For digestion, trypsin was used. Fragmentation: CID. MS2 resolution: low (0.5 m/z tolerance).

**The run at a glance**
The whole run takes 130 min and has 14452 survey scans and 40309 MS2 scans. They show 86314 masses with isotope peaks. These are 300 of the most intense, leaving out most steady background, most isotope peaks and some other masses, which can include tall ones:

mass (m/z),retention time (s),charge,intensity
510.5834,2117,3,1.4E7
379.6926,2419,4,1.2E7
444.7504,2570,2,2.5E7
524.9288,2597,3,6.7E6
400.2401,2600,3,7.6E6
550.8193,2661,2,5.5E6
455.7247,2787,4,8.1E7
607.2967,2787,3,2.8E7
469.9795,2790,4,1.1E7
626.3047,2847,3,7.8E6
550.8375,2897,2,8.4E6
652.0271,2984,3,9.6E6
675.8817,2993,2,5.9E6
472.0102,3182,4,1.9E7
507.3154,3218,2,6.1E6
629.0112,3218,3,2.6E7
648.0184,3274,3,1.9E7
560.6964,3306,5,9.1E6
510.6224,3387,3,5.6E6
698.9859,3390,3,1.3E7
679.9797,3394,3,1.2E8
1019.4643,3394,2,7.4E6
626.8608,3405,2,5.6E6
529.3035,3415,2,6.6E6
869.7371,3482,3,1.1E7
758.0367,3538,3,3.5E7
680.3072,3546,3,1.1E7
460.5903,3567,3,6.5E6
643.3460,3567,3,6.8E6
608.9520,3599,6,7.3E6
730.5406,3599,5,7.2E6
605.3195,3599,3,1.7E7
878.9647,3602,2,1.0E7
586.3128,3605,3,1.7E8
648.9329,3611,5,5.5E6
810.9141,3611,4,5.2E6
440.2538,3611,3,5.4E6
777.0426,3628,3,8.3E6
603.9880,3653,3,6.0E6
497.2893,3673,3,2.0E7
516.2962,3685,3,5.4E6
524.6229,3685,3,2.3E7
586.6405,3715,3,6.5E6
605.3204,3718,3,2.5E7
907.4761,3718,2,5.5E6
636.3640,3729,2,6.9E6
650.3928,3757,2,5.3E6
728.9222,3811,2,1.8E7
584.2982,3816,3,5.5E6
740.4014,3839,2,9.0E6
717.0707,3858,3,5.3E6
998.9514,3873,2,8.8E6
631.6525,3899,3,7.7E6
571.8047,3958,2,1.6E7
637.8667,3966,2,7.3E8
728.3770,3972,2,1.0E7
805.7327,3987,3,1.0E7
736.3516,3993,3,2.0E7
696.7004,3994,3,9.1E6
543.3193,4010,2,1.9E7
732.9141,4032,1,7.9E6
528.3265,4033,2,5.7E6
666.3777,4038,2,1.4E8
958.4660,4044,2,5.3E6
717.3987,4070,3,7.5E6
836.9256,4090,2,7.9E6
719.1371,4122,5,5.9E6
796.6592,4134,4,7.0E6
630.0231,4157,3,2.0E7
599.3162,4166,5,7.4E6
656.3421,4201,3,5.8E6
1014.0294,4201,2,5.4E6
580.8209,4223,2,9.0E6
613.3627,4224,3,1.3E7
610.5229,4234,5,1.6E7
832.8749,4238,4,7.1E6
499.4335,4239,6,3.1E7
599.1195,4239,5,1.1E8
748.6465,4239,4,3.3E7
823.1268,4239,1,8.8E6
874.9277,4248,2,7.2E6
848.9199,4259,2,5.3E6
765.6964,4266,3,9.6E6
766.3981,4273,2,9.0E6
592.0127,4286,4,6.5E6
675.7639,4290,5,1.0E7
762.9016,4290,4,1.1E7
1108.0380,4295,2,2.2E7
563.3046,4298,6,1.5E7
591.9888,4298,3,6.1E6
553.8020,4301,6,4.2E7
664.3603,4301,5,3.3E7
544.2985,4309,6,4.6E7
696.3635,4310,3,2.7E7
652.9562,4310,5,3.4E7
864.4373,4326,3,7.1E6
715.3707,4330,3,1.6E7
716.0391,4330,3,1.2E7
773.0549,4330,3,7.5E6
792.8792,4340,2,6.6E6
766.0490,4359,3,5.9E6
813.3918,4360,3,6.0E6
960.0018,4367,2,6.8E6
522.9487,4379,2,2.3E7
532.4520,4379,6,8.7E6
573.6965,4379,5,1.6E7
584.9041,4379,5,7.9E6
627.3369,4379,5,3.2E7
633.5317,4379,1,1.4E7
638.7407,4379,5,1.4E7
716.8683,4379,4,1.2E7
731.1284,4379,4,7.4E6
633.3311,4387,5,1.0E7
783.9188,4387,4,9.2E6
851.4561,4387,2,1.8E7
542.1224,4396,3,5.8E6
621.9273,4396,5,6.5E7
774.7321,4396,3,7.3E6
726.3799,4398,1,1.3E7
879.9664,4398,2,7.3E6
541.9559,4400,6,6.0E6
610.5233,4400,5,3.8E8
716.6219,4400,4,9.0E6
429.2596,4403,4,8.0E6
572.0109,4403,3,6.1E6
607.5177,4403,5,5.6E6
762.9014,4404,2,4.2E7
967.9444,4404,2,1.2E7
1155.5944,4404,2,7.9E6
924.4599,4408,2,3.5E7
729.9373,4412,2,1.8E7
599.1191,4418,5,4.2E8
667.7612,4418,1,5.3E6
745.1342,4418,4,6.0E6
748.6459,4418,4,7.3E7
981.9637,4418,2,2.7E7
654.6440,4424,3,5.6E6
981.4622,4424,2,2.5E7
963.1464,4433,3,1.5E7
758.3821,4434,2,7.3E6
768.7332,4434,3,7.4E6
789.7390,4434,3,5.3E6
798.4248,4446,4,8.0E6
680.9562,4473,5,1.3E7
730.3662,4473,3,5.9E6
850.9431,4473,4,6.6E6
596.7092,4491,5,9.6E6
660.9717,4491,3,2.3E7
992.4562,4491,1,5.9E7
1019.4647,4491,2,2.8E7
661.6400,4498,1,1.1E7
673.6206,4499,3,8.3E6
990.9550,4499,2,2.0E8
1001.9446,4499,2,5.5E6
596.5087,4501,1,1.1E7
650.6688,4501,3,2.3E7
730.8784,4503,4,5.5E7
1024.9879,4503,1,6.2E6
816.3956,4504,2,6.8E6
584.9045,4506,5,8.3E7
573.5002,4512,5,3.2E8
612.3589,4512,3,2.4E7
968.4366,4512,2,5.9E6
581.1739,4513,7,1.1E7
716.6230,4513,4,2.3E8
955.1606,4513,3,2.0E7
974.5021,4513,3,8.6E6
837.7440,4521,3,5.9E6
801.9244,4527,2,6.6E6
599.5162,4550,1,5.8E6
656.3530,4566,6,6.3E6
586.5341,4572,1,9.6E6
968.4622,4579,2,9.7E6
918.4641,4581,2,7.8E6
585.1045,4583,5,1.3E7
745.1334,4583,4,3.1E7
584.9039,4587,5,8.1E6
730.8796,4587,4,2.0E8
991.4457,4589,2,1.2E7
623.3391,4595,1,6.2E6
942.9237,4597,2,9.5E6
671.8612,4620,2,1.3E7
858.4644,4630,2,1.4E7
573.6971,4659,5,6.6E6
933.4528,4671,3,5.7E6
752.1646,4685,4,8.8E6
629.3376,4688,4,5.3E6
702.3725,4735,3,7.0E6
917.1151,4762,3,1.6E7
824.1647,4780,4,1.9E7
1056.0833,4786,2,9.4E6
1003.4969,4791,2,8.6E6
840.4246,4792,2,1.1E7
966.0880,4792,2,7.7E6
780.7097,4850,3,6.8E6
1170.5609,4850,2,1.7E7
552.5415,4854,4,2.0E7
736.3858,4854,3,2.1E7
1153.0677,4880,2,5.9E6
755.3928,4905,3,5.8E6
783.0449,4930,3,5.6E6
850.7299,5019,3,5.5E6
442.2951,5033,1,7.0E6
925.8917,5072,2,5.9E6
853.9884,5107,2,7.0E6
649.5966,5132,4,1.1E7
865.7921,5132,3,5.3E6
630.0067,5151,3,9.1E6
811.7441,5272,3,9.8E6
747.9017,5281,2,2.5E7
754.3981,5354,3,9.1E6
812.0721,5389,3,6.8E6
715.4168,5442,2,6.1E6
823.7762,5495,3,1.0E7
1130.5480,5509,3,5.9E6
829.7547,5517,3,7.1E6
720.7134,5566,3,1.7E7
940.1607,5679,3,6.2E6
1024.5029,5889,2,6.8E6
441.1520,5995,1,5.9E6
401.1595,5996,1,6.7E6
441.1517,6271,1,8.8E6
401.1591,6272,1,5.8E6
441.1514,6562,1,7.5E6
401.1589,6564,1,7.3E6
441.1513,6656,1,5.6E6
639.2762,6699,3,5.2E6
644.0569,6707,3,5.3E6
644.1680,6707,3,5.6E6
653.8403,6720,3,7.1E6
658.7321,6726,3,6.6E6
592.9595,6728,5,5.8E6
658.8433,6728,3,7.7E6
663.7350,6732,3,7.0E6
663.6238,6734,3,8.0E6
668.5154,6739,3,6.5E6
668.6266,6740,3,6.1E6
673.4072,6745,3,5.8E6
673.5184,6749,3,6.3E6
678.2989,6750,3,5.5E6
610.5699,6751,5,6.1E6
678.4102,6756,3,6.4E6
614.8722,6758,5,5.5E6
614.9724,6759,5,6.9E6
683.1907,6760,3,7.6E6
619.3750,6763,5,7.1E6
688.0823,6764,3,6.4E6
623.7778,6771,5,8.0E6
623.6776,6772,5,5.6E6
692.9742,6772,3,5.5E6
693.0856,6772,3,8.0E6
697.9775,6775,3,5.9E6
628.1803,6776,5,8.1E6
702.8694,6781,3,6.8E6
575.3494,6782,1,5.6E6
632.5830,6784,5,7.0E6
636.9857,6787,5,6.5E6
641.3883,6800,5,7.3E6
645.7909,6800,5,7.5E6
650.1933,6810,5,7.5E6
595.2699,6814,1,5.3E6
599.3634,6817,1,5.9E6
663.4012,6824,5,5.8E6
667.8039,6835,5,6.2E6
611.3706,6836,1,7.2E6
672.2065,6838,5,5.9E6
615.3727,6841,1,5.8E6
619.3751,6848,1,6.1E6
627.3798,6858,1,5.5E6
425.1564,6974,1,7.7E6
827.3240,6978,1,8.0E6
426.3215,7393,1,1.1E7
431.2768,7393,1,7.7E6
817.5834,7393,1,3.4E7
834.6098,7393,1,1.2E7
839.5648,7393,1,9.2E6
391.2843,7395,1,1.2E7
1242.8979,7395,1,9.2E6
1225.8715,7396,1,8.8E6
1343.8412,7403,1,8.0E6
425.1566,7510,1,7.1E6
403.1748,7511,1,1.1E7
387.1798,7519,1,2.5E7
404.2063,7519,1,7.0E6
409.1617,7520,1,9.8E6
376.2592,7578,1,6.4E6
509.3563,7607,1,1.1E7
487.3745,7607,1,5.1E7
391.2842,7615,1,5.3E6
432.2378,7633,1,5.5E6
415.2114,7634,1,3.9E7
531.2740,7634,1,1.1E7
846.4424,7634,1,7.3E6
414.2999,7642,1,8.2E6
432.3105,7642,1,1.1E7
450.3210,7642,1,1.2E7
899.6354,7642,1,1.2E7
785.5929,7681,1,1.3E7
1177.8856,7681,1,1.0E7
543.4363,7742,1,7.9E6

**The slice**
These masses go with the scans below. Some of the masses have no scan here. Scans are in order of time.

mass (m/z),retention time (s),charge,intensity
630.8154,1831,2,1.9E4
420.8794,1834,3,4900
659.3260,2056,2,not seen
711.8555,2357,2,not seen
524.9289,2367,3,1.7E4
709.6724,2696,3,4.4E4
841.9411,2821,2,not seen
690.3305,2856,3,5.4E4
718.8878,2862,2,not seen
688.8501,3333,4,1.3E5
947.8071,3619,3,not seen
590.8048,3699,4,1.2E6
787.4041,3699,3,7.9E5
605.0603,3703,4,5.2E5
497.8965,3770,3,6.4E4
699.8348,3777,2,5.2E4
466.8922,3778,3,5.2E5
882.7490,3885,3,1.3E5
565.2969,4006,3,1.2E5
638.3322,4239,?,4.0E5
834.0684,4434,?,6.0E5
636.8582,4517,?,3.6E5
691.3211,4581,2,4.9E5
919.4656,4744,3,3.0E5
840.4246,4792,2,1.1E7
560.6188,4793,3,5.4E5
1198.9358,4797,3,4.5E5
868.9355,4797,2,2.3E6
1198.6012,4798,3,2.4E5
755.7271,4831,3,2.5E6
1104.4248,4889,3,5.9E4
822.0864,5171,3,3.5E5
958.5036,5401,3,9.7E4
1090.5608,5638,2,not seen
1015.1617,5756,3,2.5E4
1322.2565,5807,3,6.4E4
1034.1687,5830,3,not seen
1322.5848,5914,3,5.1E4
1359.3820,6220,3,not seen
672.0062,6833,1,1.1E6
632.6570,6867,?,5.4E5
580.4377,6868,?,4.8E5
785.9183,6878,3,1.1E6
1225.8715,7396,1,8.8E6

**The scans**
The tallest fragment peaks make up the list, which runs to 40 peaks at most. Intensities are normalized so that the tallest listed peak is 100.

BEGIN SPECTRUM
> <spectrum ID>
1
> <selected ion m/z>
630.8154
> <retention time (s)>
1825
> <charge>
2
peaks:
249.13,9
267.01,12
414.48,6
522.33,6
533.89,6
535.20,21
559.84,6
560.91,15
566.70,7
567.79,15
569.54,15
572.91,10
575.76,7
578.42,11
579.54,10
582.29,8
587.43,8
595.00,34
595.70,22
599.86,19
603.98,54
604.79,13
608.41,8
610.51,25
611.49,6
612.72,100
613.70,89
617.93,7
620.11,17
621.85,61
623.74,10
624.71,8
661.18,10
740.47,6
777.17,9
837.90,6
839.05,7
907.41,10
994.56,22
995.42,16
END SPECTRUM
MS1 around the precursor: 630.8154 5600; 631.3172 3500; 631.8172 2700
Proposed peptides:
1. HESFVSEVQAK (90%)
What each peak is: 249.13 is b2-H2O, 267.01 is b2, 522.33 is b9(2+), 582.29 is b5-H2O, 621.85 is precursor-H2O(2+), 661.18 is y6, 907.41 is y8, 994.56 is y9, 995.42 is y9+i

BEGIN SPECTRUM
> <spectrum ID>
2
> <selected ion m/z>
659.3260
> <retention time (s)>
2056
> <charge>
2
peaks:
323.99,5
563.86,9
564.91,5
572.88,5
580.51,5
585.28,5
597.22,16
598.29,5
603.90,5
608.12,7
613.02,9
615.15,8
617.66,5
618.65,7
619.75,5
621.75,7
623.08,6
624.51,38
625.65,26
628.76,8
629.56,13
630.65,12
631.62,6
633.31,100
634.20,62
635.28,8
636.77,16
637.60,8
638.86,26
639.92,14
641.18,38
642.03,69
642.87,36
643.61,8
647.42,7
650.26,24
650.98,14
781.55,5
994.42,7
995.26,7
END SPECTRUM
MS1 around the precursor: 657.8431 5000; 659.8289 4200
Proposed peptides: not identified

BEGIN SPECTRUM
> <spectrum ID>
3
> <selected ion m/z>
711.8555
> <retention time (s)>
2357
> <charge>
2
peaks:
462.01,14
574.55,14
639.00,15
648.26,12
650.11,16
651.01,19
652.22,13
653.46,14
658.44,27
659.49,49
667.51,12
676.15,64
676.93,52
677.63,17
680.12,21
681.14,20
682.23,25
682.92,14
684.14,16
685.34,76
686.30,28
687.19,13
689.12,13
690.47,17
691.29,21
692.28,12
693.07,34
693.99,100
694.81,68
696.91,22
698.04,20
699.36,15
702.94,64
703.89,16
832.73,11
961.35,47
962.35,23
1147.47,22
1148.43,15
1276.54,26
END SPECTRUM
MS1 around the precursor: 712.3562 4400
Proposed peptides:
1. VNERGEYIWEK (90%)
What each peak is: 462.01 is y3, 685.34 is b6, 686.30 is b6+i, 702.94 is precursor-H2O(2+), 961.35 is b8, 962.35 is b8+i, 1147.47 is b9, 1148.43 is b9+i, 1276.54 is b10

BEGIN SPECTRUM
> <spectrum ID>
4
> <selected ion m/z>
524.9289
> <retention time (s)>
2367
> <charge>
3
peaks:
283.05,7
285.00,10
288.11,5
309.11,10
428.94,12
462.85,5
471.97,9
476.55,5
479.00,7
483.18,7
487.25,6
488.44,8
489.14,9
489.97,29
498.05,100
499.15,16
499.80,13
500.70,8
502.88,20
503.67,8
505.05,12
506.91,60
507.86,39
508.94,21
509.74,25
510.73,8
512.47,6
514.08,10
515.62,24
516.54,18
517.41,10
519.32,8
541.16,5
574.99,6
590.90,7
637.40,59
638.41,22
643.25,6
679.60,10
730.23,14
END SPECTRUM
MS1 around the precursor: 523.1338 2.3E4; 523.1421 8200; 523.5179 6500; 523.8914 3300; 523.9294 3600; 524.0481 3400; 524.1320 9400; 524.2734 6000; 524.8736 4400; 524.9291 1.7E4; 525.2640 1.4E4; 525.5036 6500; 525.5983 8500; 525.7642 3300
Proposed peptides: no confident match

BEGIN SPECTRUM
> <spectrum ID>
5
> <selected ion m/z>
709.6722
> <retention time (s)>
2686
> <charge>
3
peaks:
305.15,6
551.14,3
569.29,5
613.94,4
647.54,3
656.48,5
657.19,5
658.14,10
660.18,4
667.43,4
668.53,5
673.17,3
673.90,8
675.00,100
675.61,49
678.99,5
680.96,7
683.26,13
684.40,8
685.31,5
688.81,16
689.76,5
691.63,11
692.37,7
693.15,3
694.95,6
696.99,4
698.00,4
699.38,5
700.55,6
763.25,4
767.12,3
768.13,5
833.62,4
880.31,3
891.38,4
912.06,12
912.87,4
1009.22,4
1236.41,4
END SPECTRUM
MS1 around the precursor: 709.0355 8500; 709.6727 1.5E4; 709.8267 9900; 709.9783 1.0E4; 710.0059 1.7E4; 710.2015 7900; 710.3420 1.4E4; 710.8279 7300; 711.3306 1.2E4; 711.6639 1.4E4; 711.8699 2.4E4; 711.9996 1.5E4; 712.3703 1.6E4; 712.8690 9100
Proposed peptides:
1. [+57.0215]-YC[+57.0215]RDDIEQVKELTDTGK (30%)
What each peak is: 305.15 is y3, 569.29 is b8(2+), 673.90 is b10-H2O(2+), 680.96 is y12(2+), 683.26 is b10(2+), 763.25 is y7, 767.12 is b5, 880.31 is b6, 891.38 is y8, 912.06 is b14(2+), 1009.22 is b7, 1236.41 is b9

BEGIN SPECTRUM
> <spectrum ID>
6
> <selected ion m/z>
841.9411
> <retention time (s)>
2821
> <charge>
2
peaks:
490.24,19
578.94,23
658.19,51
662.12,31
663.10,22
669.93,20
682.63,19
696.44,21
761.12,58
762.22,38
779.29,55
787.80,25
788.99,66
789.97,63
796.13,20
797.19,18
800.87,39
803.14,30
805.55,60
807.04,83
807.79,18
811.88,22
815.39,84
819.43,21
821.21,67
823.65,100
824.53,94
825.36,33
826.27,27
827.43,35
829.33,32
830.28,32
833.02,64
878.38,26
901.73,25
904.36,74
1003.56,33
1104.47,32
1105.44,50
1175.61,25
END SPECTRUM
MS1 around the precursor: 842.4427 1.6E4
Proposed peptides:
1. [+57.0215]-SVTYATVVFPGGDKGK (35%)
What each peak is: 490.24 is b4-H2O, 658.19 is y7, 662.12 is b6-H2O, 669.93 is y13(2+), 779.29 is b7, 833.02 is precursor-H2O(2+), 878.38 is b8, 904.36 is y9, 1003.56 is y10, 1104.47 is y11, 1175.61 is y12

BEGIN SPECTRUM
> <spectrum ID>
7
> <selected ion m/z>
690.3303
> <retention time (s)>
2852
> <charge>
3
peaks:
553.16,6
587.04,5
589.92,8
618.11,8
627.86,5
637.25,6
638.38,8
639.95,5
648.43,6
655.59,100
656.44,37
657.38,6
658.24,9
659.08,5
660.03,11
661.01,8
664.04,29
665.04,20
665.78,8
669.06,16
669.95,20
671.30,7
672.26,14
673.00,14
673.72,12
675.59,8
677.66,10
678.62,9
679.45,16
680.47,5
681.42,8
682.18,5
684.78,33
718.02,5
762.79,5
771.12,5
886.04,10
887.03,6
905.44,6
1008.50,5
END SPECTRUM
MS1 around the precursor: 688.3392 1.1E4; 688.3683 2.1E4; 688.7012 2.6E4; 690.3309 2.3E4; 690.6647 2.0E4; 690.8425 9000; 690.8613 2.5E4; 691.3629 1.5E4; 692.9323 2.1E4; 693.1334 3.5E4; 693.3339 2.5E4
Proposed peptides:
1. [+57.0215]-QLTEHAVEGDC[+57.0215]DFHILK (35%)
What each peak is: 886.04 is y15(2+), 905.44 is b15(2+)

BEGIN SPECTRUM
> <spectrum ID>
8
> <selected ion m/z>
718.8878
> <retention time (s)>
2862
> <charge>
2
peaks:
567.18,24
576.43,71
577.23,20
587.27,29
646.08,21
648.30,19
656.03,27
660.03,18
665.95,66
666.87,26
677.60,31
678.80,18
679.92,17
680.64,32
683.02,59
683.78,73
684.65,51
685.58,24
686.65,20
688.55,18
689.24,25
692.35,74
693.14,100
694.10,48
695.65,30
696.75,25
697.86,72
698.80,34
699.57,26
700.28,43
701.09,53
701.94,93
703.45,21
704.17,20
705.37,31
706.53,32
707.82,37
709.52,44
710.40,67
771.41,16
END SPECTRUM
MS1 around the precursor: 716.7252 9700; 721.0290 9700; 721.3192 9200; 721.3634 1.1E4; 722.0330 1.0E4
Proposed peptides:
1. [+57.0215]-VEHGSVALPAIMR (15%)
2. VE[+57.0215]HGSVALPAIMR (15%)
What each peak is (top candidate): 567.18 is b5, 587.27 is y5, 648.30 is b6-H2O, 700.28 is y6, 771.41 is y7

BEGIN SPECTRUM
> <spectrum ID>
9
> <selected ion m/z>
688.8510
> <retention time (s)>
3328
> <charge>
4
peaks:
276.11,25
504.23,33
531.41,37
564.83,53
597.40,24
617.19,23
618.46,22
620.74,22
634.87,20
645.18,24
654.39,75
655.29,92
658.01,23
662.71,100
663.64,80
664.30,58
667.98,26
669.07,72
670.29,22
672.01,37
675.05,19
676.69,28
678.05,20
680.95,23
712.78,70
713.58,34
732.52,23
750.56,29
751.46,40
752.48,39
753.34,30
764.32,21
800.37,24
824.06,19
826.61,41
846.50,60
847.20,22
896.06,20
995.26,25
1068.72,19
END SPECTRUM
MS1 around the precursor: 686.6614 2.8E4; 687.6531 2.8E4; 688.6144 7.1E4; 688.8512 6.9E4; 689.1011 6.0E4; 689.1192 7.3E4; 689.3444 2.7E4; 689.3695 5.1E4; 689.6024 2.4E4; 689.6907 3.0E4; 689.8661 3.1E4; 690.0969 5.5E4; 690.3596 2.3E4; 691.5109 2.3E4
Proposed peptides:
1. [+57.0215]-VRVSGQGLHEGHTFEPAEFIIDTR (10%)
2. VRVSGQGLHEGH[+57.0215]TFEPAEFIIDTR (5%)
3. VRVSGQGLH[+57.0215]EGHTFEPAEFIIDTR (5%)
What each peak is (top candidate): 276.11 is y2, 504.23 is y4, 531.41 is y9(2+), 564.83 is b15(3+), 617.19 is y5, 620.74 is b17(3+), 658.01 is b12(2+), 712.78 is b19(3+), 750.56 is b20(3+), 764.32 is y6, 826.61 is b22(3+), 846.50 is b15(2+), 995.26 is b18(2+), 1068.72 is b19(2+)

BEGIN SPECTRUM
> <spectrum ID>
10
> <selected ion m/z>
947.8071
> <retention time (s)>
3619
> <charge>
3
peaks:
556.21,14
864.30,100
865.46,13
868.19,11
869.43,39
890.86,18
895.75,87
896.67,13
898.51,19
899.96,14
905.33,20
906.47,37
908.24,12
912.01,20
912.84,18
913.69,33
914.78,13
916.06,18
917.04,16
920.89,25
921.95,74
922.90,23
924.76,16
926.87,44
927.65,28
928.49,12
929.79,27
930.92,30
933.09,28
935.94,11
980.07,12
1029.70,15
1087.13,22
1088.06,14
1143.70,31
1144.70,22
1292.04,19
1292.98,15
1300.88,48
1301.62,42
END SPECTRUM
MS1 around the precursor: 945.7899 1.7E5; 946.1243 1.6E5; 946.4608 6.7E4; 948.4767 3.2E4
Proposed peptides:
1. [+57.0215]-ALSNLIDVYHNYSNIQGNHHALYK (30%)
What each peak is: 556.21 is b5, 864.30 is y7-H2O, 865.46 is y7-H2O+i, 898.51 is y15(2+), 905.33 is y23(3+), 980.07 is y16(2+), 1029.70 is y17(2+), 1087.13 is y18(2+), 1143.70 is y19(2+), 1300.88 is y22(2+)

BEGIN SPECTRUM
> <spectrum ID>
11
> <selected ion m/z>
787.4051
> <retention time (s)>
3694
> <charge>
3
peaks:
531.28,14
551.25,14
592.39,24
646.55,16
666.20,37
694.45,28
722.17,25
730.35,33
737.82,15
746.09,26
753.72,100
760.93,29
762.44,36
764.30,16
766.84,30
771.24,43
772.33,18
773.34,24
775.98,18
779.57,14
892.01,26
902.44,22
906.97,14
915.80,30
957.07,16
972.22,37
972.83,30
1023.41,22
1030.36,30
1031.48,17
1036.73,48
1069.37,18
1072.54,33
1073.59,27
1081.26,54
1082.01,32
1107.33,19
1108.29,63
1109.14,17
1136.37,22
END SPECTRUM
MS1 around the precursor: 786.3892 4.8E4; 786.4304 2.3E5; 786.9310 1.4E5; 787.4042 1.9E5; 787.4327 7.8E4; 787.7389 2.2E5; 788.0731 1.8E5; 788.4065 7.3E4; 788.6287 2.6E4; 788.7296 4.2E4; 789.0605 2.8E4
Proposed peptides:
1. AKPKEADESLNFEEQILEAAK (99%)
What each peak is: 531.28 is y5, 592.39 is b11(2+), 646.55 is y11(2+), 666.20 is b12(2+), 730.35 is b13(2+), 915.80 is b16(2+), 972.22 is b17(2+), 1030.36 is y9, 1031.48 is y9+i, 1036.73 is b18(2+), 1069.37 is b10, 1081.26 is y19(2+)

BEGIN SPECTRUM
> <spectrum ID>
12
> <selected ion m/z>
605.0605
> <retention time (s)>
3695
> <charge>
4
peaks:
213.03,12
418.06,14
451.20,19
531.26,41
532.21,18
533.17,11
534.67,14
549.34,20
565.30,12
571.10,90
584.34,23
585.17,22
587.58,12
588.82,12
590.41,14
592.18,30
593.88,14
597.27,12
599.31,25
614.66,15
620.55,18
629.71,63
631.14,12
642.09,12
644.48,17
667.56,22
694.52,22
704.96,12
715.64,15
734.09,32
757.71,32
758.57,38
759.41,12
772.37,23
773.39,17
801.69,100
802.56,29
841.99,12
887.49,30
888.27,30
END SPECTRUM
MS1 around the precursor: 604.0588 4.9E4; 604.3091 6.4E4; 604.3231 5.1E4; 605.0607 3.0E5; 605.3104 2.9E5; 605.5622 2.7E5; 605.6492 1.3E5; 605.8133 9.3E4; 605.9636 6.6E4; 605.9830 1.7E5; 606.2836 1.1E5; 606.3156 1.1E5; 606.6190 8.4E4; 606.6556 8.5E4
Proposed peptides:
1. [+57.0215]-AKPKEADESLNFEEQILEAAK (45%)
2. AKPKEADE[+57.0215]SLNFEEQILEAAK (5%)
3. AKPKE[+57.0215]ADESLNFEEQILEAAK (5%)
4. AKPKEAD[+57.0215]ESLNFEEQILEAAK (5%)
What each peak is (top candidate): 418.06 is y4, 451.20 is y8(2+), 531.26 is y5, 532.21 is y5+i, 592.18 is b15(3+), 629.71 is b16(3+), 644.48 is y6, 667.56 is b17(3+), 734.09 is b19(3+), 758.57 is b13(2+), 772.37 is y7, 887.49 is b15(2+)

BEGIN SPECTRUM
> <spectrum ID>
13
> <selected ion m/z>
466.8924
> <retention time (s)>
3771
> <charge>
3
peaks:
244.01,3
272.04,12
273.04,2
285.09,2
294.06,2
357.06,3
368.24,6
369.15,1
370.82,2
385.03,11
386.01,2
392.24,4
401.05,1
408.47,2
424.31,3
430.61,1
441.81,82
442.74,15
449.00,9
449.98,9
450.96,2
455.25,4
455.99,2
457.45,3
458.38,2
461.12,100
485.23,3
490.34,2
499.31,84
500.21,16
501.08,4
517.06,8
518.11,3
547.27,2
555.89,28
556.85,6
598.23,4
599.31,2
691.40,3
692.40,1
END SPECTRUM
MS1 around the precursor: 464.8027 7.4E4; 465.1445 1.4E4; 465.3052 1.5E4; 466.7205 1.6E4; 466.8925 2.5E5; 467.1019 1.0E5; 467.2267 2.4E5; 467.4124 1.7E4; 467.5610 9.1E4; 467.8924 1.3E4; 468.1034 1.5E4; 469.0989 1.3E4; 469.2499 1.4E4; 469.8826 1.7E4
Proposed peptides:
1. QC[+57.0215]LDFHLFYR (99%)
What each peak is: 272.04 is b2-NH3, 368.24 is y5(2+), 385.03 is b3-NH3, 386.01 is b3-NH3+i, 441.81 is y6(2+), 449.00 is b7-H2O(2+) or b7-NH3(2+), 461.12 is precursor-H2O(3+), 485.23 is y3, 499.31 is y7(2+), 517.06 is b4, 518.11 is b4+i, 555.89 is y8(2+), 598.23 is y4

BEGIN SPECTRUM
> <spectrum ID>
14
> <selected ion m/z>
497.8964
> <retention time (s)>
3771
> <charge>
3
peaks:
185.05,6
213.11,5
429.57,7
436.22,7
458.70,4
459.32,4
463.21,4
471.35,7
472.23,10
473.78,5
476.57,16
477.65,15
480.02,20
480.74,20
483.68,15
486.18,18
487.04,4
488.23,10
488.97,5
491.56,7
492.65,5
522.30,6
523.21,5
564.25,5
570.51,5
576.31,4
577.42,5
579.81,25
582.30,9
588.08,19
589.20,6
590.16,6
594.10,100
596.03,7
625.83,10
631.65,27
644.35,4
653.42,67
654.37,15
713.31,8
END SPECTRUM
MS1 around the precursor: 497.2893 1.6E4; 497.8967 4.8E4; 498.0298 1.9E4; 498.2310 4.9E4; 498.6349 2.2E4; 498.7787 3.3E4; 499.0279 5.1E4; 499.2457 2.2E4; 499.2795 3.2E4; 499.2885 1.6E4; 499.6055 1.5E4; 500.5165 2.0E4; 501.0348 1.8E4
Proposed peptides:
1. SVFM[+15.9949]SSTTSASGTGR (90%)
What each peak is: 459.32 is y5-H2O, 579.81 is y12(2+), 653.42 is y13(2+)

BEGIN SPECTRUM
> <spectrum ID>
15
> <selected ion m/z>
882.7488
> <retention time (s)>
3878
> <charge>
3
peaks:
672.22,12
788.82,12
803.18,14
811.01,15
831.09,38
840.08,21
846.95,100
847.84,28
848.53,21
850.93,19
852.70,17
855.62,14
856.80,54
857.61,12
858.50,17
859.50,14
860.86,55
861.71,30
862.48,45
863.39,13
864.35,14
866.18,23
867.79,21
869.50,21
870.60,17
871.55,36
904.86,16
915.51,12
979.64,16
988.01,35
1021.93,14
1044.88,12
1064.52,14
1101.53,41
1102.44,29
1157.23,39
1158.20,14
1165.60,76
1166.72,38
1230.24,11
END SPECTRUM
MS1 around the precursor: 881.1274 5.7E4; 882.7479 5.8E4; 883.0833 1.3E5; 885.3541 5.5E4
Proposed peptides:
1. [+57.0215]-MQQNIQELEEQLEEEESARQK (25%)
2. M[+57.0215]QQNIQELEEQLEEEESARQK (10%)
What each peak is (top candidate): 672.22 is b5, 803.18 is y13(2+), 988.01 is y16(2+), 1044.88 is y17(2+), 1101.53 is y18(2+), 1165.60 is y19(2+)

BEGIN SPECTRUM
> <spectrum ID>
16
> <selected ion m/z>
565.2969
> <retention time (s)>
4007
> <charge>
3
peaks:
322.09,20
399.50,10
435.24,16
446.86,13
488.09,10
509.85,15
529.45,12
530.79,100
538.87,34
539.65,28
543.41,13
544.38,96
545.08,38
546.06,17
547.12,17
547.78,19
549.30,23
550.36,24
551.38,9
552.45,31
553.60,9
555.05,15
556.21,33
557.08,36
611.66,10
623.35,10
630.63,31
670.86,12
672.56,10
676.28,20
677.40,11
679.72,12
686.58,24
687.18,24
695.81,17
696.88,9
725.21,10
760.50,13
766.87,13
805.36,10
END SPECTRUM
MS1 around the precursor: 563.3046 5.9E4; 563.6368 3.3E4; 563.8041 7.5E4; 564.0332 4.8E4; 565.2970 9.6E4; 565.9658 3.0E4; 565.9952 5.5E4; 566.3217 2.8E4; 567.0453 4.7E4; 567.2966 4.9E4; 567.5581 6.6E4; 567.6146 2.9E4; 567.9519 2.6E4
Proposed peptides:
1. KMLDQC[+57.0215]LELQLFR (99%)
What each peak is: 322.09 is y2, 435.24 is y3, 488.09 is b4, 509.85 is b8(2+), 630.63 is b10(2+), 676.28 is y5, 677.40 is y5+i, 760.50 is b12(2+), 805.36 is y6

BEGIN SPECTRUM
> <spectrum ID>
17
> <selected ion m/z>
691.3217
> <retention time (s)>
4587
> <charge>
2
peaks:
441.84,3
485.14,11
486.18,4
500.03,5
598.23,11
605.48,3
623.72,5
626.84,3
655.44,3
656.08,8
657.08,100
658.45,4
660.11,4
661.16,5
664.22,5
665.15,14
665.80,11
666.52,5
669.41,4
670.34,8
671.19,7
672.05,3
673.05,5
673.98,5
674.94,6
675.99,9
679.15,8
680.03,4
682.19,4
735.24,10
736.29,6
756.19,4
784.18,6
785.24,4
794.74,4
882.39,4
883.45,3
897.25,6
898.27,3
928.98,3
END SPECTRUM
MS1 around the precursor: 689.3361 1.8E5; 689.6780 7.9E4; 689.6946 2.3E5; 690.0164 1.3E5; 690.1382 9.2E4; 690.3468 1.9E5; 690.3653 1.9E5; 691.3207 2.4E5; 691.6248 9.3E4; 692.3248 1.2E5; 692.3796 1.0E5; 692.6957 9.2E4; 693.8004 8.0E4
Against scan 13, this peptide measures about 17.03 Da lighter. Recurring here: that scan's y3 and y4. Moved by the same mass: that scan's b4 to 500.03.
Proposed peptides:
1. [-17.0265]-QC[+57.0215]LDFHLFYR (90%)
What each peak is: 485.14 is y3, 486.18 is y3+i, 500.03 is b4, 598.23 is y4, 735.24 is y5, 736.29 is y5+i, 756.19 is a6, 784.18 is b6, 785.24 is b6+i, 882.39 is y6, 883.45 is y6+i, 897.25 is b7, 898.27 is b7+i

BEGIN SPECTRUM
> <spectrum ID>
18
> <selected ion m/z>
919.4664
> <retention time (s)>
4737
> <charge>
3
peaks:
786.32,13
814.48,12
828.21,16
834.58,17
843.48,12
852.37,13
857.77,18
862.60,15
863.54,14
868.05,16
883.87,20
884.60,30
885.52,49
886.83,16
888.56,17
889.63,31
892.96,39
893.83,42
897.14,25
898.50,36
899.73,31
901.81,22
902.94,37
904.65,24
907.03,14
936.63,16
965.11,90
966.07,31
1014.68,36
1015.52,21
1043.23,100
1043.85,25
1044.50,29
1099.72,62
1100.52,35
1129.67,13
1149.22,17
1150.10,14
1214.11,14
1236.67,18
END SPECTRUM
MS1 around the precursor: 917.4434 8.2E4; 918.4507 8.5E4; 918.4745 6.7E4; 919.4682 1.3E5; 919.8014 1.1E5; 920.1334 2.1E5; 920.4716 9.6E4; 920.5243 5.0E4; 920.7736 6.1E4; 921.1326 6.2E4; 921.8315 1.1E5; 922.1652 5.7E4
Proposed peptides: none found

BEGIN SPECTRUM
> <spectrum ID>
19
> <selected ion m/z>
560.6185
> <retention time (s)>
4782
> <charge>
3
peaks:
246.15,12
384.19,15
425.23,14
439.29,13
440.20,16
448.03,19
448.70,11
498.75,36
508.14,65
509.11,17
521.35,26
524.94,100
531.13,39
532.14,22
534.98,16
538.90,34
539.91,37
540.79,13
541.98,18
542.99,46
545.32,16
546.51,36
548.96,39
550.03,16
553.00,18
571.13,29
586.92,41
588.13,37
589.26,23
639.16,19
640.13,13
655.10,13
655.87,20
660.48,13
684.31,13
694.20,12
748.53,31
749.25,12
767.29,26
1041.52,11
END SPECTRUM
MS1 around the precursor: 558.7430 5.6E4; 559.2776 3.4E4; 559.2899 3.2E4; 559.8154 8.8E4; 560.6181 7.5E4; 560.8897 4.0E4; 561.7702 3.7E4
Proposed peptides:
1. ALSVAELTQQMFDAR (99%)
What each peak is: 246.15 is y2, 384.19 is y6(2+) or b8-H2O(2+), 439.29 is y7-H2O(2+), 448.03 is y7(2+) or b9-H2O(2+), 498.75 is y8(2+), 508.14 is y4, 509.11 is y4+i, 521.35 is b10(2+), 571.13 is b6, 586.92 is b11(2+), 639.16 is y5, 655.10 is y11(2+), 660.48 is b12(2+), 684.31 is b7, 748.53 is y13(2+), 749.25 is y6-H2O, 767.29 is y6, 1041.52 is b10

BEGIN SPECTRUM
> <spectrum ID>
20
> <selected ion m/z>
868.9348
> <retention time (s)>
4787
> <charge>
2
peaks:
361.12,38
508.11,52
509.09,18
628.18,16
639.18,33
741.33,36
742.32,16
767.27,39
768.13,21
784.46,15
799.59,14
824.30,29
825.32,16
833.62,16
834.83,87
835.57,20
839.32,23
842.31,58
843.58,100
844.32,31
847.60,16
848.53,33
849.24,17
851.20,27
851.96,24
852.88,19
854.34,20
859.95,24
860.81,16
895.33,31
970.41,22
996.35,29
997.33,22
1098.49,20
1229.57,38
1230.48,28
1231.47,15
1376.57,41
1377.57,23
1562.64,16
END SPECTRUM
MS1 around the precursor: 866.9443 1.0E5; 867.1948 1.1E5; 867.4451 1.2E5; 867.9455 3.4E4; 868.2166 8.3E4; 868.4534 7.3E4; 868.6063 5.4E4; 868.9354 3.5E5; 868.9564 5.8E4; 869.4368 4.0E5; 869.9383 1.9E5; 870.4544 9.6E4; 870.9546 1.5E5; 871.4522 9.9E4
Compared with scan 19, the neutral mass is about 57.02 Da heavier. The peaks in common include scan 19's y4, y5 and y6. Moved by the same mass: scan 19's b6 to 628.18, b7 to 741.33, b10 to 1098.49.
Proposed peptides:
1. [+57.0215]-ALSVAELTQQMFDAR (75%)
What each peak is: 361.12 is y3, 508.11 is y4, 509.09 is y4+i, 628.18 is b6, 639.18 is y5, 741.33 is b7, 742.32 is b7+i, 767.27 is y6, 768.13 is y6+i, 824.30 is b8-H2O, 825.32 is b8-H2O+i, 842.31 is b8, 859.95 is precursor-H2O(2+), 895.33 is y7, 970.41 is b9, 996.35 is y8, 997.33 is y8+i, 1098.49 is b10, 1229.57 is b11, 1230.48 is b11+i, 1376.57 is b12, 1377.57 is b12+i, 1562.64 is b14

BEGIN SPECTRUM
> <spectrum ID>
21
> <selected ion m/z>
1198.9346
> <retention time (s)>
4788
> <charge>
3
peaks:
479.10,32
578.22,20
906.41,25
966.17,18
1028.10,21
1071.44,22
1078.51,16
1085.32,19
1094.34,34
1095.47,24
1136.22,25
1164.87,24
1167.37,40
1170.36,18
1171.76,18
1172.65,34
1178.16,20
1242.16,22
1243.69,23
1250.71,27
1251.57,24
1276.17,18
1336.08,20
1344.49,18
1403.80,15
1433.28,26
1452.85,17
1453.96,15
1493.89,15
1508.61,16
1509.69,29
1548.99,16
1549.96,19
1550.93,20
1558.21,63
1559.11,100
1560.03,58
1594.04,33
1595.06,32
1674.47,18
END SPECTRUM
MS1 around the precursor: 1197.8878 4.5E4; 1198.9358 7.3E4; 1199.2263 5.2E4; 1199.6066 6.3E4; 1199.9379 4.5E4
Proposed peptides:
1. SVAQRTEDSGLQTQVIAAATQC[+57.0215]ALSTSQLVAC[+57.0215]TK via the M+1 peak (60%)
What each peak is: 479.10 is y4, 578.22 is y5, 906.41 is y8, 1078.51 is b21(2+), 1094.34 is y10, 1095.47 is y10+i, 1250.71 is b24(2+), 1336.08 is b26-NH3(2+) or b26-H2O(2+), 1344.49 is b26(2+), 1508.61 is b29(2+), 1558.21 is b30(2+), 1594.04 is b31(2+)

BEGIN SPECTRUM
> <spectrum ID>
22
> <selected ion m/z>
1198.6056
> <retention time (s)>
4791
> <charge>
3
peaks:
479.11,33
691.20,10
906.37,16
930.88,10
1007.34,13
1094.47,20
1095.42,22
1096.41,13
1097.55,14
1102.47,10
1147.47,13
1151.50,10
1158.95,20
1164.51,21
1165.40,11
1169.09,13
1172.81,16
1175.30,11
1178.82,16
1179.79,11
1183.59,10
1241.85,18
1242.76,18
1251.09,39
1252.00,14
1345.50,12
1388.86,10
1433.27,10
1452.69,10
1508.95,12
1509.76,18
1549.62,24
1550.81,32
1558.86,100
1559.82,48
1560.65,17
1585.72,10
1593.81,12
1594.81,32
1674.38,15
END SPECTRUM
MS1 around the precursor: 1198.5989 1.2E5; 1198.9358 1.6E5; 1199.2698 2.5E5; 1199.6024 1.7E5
Proposed peptides:
1. SVAQRTEDSGLQTQVIAAATQC[+57.0215]ALSTSQLVAC[+57.0215]TK (60%)
What each peak is: 479.11 is y4, 691.20 is y6, 906.37 is y8, 1007.34 is y9, 1094.47 is y10, 1158.95 is b22(2+), 1251.09 is b24(2+), 1452.69 is b28(2+), 1508.95 is b29(2+), 1593.81 is b31(2+)

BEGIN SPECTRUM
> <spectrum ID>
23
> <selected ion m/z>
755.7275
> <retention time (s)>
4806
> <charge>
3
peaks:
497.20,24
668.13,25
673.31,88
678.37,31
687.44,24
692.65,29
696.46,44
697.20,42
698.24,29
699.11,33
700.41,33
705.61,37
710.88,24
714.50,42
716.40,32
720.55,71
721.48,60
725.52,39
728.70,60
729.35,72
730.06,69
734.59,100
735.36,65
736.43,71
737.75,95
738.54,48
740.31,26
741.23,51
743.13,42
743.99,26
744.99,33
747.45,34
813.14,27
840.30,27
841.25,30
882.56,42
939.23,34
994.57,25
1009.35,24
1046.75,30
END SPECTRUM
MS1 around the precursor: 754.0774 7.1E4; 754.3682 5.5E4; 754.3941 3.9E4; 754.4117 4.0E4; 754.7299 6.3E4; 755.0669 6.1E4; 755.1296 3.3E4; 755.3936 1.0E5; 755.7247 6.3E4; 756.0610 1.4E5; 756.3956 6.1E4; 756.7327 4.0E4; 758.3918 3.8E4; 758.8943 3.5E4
Proposed peptides:
1. [+57.0215]-TLKPGTMSVQAFLEEANLMK (35%)
What each peak is: 497.20 is b4, 687.44 is y6-H2O, 697.20 is y12(2+), 705.61 is y6, 716.40 is b13(2+), 740.31 is y13(2+), 994.57 is b18(2+)

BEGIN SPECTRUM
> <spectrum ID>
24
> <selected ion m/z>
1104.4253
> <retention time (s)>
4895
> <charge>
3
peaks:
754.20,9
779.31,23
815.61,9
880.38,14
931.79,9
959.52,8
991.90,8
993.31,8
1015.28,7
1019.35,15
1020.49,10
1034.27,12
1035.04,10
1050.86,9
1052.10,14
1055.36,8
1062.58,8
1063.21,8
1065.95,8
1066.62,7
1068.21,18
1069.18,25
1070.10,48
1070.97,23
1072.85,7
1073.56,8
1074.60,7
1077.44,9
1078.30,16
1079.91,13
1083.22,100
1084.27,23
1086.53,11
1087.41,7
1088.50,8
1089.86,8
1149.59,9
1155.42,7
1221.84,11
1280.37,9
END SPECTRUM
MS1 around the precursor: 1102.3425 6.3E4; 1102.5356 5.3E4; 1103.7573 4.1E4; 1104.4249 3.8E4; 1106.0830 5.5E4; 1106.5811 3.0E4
Proposed peptides:
1. AATPAETC[+57.0215]RDANEELNC[+57.0215]QDPDVGDM[+15.9949]EEEE (50%)
What each peak is: 779.31 is y6-H2O, 815.61 is b15(2+), 1055.36 is b10-H2O, 1068.21 is y9, 1073.56 is b10, 1280.37 is y11

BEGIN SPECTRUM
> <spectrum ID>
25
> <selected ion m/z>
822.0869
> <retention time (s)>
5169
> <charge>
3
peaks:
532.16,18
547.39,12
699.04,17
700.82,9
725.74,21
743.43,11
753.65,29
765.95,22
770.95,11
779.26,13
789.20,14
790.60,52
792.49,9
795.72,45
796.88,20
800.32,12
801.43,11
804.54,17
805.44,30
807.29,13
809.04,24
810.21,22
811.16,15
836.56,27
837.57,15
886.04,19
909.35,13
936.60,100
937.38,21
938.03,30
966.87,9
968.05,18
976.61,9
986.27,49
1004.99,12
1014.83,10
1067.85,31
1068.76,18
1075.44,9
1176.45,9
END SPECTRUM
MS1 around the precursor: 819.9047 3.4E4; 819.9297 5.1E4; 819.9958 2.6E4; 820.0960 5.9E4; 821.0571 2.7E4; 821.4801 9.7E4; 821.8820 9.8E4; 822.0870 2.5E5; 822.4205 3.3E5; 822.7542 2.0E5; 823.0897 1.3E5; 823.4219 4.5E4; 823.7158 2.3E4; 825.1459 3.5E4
Proposed peptides:
1. IGC[+57.0215]YVTVFQNISNLRDVFYR (90%)
What each peak is: 699.04 is y5, 805.44 is b14(2+), 836.56 is y13(2+), 886.04 is y14(2+), 936.60 is y15(2+), 986.27 is y16(2+), 1067.85 is y17(2+)

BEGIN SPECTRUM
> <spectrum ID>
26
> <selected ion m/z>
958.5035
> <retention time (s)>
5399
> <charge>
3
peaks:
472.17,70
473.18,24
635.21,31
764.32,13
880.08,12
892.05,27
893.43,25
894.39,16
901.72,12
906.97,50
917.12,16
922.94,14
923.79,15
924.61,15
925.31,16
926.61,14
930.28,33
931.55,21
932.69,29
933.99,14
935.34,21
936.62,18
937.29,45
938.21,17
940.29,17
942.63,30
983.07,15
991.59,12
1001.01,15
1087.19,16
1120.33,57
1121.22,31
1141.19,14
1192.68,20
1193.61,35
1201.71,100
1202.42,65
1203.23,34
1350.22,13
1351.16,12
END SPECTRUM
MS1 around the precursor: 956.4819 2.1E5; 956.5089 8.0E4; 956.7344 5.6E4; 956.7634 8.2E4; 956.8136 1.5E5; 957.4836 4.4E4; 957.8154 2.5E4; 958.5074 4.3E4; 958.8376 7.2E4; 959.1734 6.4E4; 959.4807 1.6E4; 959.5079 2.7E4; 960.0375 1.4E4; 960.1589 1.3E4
Proposed peptides:
1. [+57.0215]-GRQLDALAQQIATLC[+57.0215]ATLQEYPSIR (35%)
What each peak is: 472.17 is y4, 473.18 is y4+i, 635.21 is y5, 764.32 is y6, 932.69 is y16(2+), 935.34 is b17(2+), 991.59 is b18(2+), 1120.33 is b20(2+), 1192.68 is b21-H2O(2+), 1201.71 is b21(2+), 1350.22 is b24(2+)

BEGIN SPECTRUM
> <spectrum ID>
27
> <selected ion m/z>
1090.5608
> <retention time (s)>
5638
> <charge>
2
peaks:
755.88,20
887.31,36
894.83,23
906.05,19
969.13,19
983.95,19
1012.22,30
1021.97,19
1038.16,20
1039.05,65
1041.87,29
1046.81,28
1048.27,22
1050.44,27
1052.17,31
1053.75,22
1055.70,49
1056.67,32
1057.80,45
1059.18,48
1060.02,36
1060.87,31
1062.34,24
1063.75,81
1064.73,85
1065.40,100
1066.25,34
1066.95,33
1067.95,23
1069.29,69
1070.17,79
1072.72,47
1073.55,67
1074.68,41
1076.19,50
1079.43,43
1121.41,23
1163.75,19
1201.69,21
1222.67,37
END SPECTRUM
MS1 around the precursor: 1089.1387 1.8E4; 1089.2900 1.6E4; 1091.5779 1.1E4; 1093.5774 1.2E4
Proposed peptides: unassigned

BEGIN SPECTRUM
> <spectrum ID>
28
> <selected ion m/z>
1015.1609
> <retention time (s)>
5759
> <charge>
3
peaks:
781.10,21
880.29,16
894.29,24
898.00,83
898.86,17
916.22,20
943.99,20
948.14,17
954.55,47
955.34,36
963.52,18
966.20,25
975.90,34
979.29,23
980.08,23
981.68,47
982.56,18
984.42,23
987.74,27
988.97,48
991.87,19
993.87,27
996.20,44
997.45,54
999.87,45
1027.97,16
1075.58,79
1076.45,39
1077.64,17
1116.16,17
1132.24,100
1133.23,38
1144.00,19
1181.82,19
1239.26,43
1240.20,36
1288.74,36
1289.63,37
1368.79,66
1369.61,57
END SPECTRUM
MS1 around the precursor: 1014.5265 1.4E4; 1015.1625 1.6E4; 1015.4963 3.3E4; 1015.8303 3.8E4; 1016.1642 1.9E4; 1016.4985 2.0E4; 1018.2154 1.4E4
Proposed peptides:
1. FC[+57.0215]C[+57.0215]VDVLEILPYLSC[+57.0215]LTASDQDRLR (90%)
What each peak is: 894.29 is b7, 898.00 is y15(2+), 954.55 is y16(2+), 966.20 is y24(3+), 991.87 is b16(2+), 1075.58 is y18(2+), 1132.24 is y19(2+), 1181.82 is y20(2+), 1239.26 is y21(2+), 1288.74 is y22(2+), 1368.79 is y23(2+)

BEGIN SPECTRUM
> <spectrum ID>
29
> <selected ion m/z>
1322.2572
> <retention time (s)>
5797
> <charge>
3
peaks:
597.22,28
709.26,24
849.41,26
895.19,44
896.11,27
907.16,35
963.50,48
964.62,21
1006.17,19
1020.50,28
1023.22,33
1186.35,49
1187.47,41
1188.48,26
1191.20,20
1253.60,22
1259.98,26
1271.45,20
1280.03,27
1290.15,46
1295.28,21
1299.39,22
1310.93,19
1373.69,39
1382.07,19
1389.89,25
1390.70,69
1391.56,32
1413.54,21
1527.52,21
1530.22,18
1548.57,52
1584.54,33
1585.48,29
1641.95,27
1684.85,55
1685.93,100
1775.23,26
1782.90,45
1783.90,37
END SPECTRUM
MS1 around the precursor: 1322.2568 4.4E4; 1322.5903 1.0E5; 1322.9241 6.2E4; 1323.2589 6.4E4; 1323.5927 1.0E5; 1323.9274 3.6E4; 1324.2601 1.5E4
Proposed peptides:
1. ATEVPVSWDSFNNGDC[+57.0215]FILDLGNNIYQWC[+57.0215]GSGSNK (90%)
What each peak is: 597.22 is b6, 709.26 is y7, 849.41 is y15(2+), 895.19 is y8, 896.11 is y8+i, 963.50 is y17(2+), 1020.50 is b18(2+), 1023.22 is y9, 1186.35 is y10, 1187.47 is y10+i, 1191.20 is b21(2+), 1259.98 is y22(2+), 1299.39 is y11, 1373.69 is y24(2+), 1389.89 is b25(2+), 1413.54 is y12, 1527.52 is y13, 1548.57 is y27(2+), 1584.54 is y14, 1585.48 is y14+i, 1684.85 is y29(2+), 1782.90 is y31(2+)

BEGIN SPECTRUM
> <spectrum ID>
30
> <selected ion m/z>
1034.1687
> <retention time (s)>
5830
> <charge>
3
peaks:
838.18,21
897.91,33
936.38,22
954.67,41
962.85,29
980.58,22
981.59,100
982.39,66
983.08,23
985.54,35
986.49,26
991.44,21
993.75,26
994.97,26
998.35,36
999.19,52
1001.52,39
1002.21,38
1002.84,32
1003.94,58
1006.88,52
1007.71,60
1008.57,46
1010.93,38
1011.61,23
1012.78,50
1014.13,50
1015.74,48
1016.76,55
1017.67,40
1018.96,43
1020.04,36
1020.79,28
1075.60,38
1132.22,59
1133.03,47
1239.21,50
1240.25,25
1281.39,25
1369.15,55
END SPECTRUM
Proposed peptides:
1. [+57.0215]-FC[+57.0215]C[+57.0215]VDVLEILPYLSC[+57.0215]LTASDQDRLR (35%)
What each peak is: 838.18 is b6, 897.91 is y15(2+), 954.67 is y16(2+), 1010.93 is y17(2+), 1075.60 is y18(2+), 1132.22 is y19(2+), 1239.21 is y21(2+), 1369.15 is y23(2+)

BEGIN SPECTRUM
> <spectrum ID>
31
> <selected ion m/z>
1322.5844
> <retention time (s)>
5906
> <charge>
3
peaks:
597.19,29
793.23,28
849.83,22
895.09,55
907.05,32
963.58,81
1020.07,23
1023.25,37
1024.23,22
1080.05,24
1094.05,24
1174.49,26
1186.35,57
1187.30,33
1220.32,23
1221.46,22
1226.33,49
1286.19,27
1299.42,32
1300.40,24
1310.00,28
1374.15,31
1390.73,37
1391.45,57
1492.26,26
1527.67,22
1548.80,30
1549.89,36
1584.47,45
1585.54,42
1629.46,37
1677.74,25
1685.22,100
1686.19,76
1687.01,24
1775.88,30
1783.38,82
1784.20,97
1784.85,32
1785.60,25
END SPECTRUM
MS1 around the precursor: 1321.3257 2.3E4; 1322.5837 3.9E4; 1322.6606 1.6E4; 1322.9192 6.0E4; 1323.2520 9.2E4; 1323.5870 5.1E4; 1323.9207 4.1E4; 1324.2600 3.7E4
Compared with scan 29, the neutral mass is about 0.98 Da heavier. Shared peaks include scan 29's y11, y14, y15(2+), y17(2+), y24(2+), y27(2+), y29(2+) and y31(2+).
Proposed peptides:
1. ATEVPVSWDSFNN[+0.9840]GDC[+57.0215]FILDLGNNIYQWC[+57.0215]GSGSNK (60%)
2. ATEVPVSWDSFN[+0.9840]NGDC[+57.0215]FILDLGNNIYQWC[+57.0215]GSGSNK (10%)
3. ATEVPVSWDSFNNGDC[+57.0215]FILDLGN[+0.9840]NIYQWC[+57.0215]GSGSNK (10%)
4. ATEVPVSWDSFNNGDC[+57.0215]FILDLGNN[+0.9840]IYQWC[+57.0215]GSGSNK (5%)
What each peak is (top candidate): 597.19 is b6, 793.23 is y14(2+), 849.83 is y15(2+), 895.09 is y8, 907.05 is y16(2+), 963.58 is y17(2+), 1020.07 is y18(2+), 1023.25 is y9, 1024.23 is y9+i, 1186.35 is y10, 1187.30 is y10+i, 1220.32 is b22(2+), 1299.42 is y11, 1300.40 is y11+i, 1374.15 is y24(2+), 1390.73 is b25(2+), 1548.80 is y27(2+), 1584.47 is y14, 1585.54 is y14+i, 1629.46 is b28(2+), 1685.22 is y29(2+), 1783.38 is y31(2+)

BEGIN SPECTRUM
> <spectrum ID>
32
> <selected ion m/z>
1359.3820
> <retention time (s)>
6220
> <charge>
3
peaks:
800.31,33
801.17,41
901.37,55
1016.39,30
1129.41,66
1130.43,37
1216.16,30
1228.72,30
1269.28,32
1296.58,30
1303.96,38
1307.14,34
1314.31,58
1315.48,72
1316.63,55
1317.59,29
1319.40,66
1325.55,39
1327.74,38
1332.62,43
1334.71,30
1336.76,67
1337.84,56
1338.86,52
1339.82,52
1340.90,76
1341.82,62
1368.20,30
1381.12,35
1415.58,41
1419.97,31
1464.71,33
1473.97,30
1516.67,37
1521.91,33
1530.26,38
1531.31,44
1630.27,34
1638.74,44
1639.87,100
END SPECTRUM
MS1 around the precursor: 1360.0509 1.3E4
Proposed peptides:
1. LNAFGNAFLNRFVC[+57.0215]AQLPNAVLESISVIDTPGILSGEK via the M+1 peak (55%)
What each peak is: 800.31 is y8, 901.37 is y9, 1016.39 is y10, 1129.41 is y11, 1130.43 is y11+i, 1216.16 is b22(2+), 1228.72 is y12, 1315.48 is y13, 1316.63 is y13+i, 1381.12 is b25(2+), 1464.71 is b13, 1473.97 is b27(2+), 1530.26 is b28(2+), 1638.74 is b30(2+)

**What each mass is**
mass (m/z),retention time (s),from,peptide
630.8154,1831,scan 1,HESFVSEVQAK
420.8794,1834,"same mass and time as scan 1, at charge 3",HESFVSEVQAK
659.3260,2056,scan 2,unlabelled
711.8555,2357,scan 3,VNERGEYIWEK
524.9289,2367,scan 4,unlabelled
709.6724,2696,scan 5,[+57.0215]-YC[+57.0215]RDDIEQVKELTDTGK (only a guess)
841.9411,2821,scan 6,[+57.0215]-SVTYATVVFPGGDKGK (only a guess)
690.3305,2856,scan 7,[+57.0215]-QLTEHAVEGDC[+57.0215]DFHILK (only a guess)
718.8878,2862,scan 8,[+57.0215]-VEHGSVALPAIMR (only a guess)
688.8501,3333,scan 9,[+57.0215]-VRVSGQGLHEGHTFEPAEFIIDTR (only a guess)
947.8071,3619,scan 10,[+57.0215]-ALSNLIDVYHNYSNIQGNHHALYK (only a guess)
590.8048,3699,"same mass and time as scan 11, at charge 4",AKPKEADESLNFEEQILEAAK
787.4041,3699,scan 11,AKPKEADESLNFEEQILEAAK
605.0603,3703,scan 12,[+57.0215]-AKPKEADESLNFEEQILEAAK (only a guess)
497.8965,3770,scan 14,SVFM[+15.9949]SSTTSASGTGR
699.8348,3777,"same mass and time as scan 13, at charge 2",QC[+57.0215]LDFHLFYR
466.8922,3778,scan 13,QC[+57.0215]LDFHLFYR
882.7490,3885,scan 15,[+57.0215]-MQQNIQELEEQLEEEESARQK (only a guess)
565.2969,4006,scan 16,KMLDQC[+57.0215]LELQLFR
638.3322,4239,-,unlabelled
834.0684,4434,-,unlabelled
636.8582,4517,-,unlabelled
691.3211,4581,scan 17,[-17.0265]-QC[+57.0215]LDFHLFYR
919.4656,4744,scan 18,unlabelled
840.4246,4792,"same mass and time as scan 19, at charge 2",ALSVAELTQQMFDAR
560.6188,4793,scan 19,ALSVAELTQQMFDAR
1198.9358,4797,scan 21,SVAQRTEDSGLQTQVIAAATQC[+57.0215]ALSTSQLVAC[+57.0215]TK via the M+1 peak (uncertain)
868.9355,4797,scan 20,[+57.0215]-ALSVAELTQQMFDAR (uncertain)
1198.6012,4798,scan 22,SVAQRTEDSGLQTQVIAAATQC[+57.0215]ALSTSQLVAC[+57.0215]TK (uncertain)
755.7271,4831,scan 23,[+57.0215]-TLKPGTMSVQAFLEEANLMK (only a guess)
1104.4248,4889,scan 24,AATPAETC[+57.0215]RDANEELNC[+57.0215]QDPDVGDM[+15.9949]EEEE (uncertain)
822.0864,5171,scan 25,IGC[+57.0215]YVTVFQNISNLRDVFYR
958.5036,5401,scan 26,[+57.0215]-GRQLDALAQQIATLC[+57.0215]ATLQEYPSIR (only a guess)
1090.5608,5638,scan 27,unlabelled
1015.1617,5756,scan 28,FC[+57.0215]C[+57.0215]VDVLEILPYLSC[+57.0215]LTASDQDRLR
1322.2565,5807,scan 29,ATEVPVSWDSFNNGDC[+57.0215]FILDLGNNIYQWC[+57.0215]GSGSNK
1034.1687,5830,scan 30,[+57.0215]-FC[+57.0215]C[+57.0215]VDVLEILPYLSC[+57.0215]LTASDQDRLR (only a guess)
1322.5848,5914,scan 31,ATEVPVSWDSFNN[+0.9840]GDC[+57.0215]FILDLGNNIYQWC[+57.0215]GSGSNK (site uncertain)
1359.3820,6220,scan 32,LNAFGNAFLNRFVC[+57.0215]AQLPNAVLESISVIDTPGILSGEK via the M+1 peak (uncertain)
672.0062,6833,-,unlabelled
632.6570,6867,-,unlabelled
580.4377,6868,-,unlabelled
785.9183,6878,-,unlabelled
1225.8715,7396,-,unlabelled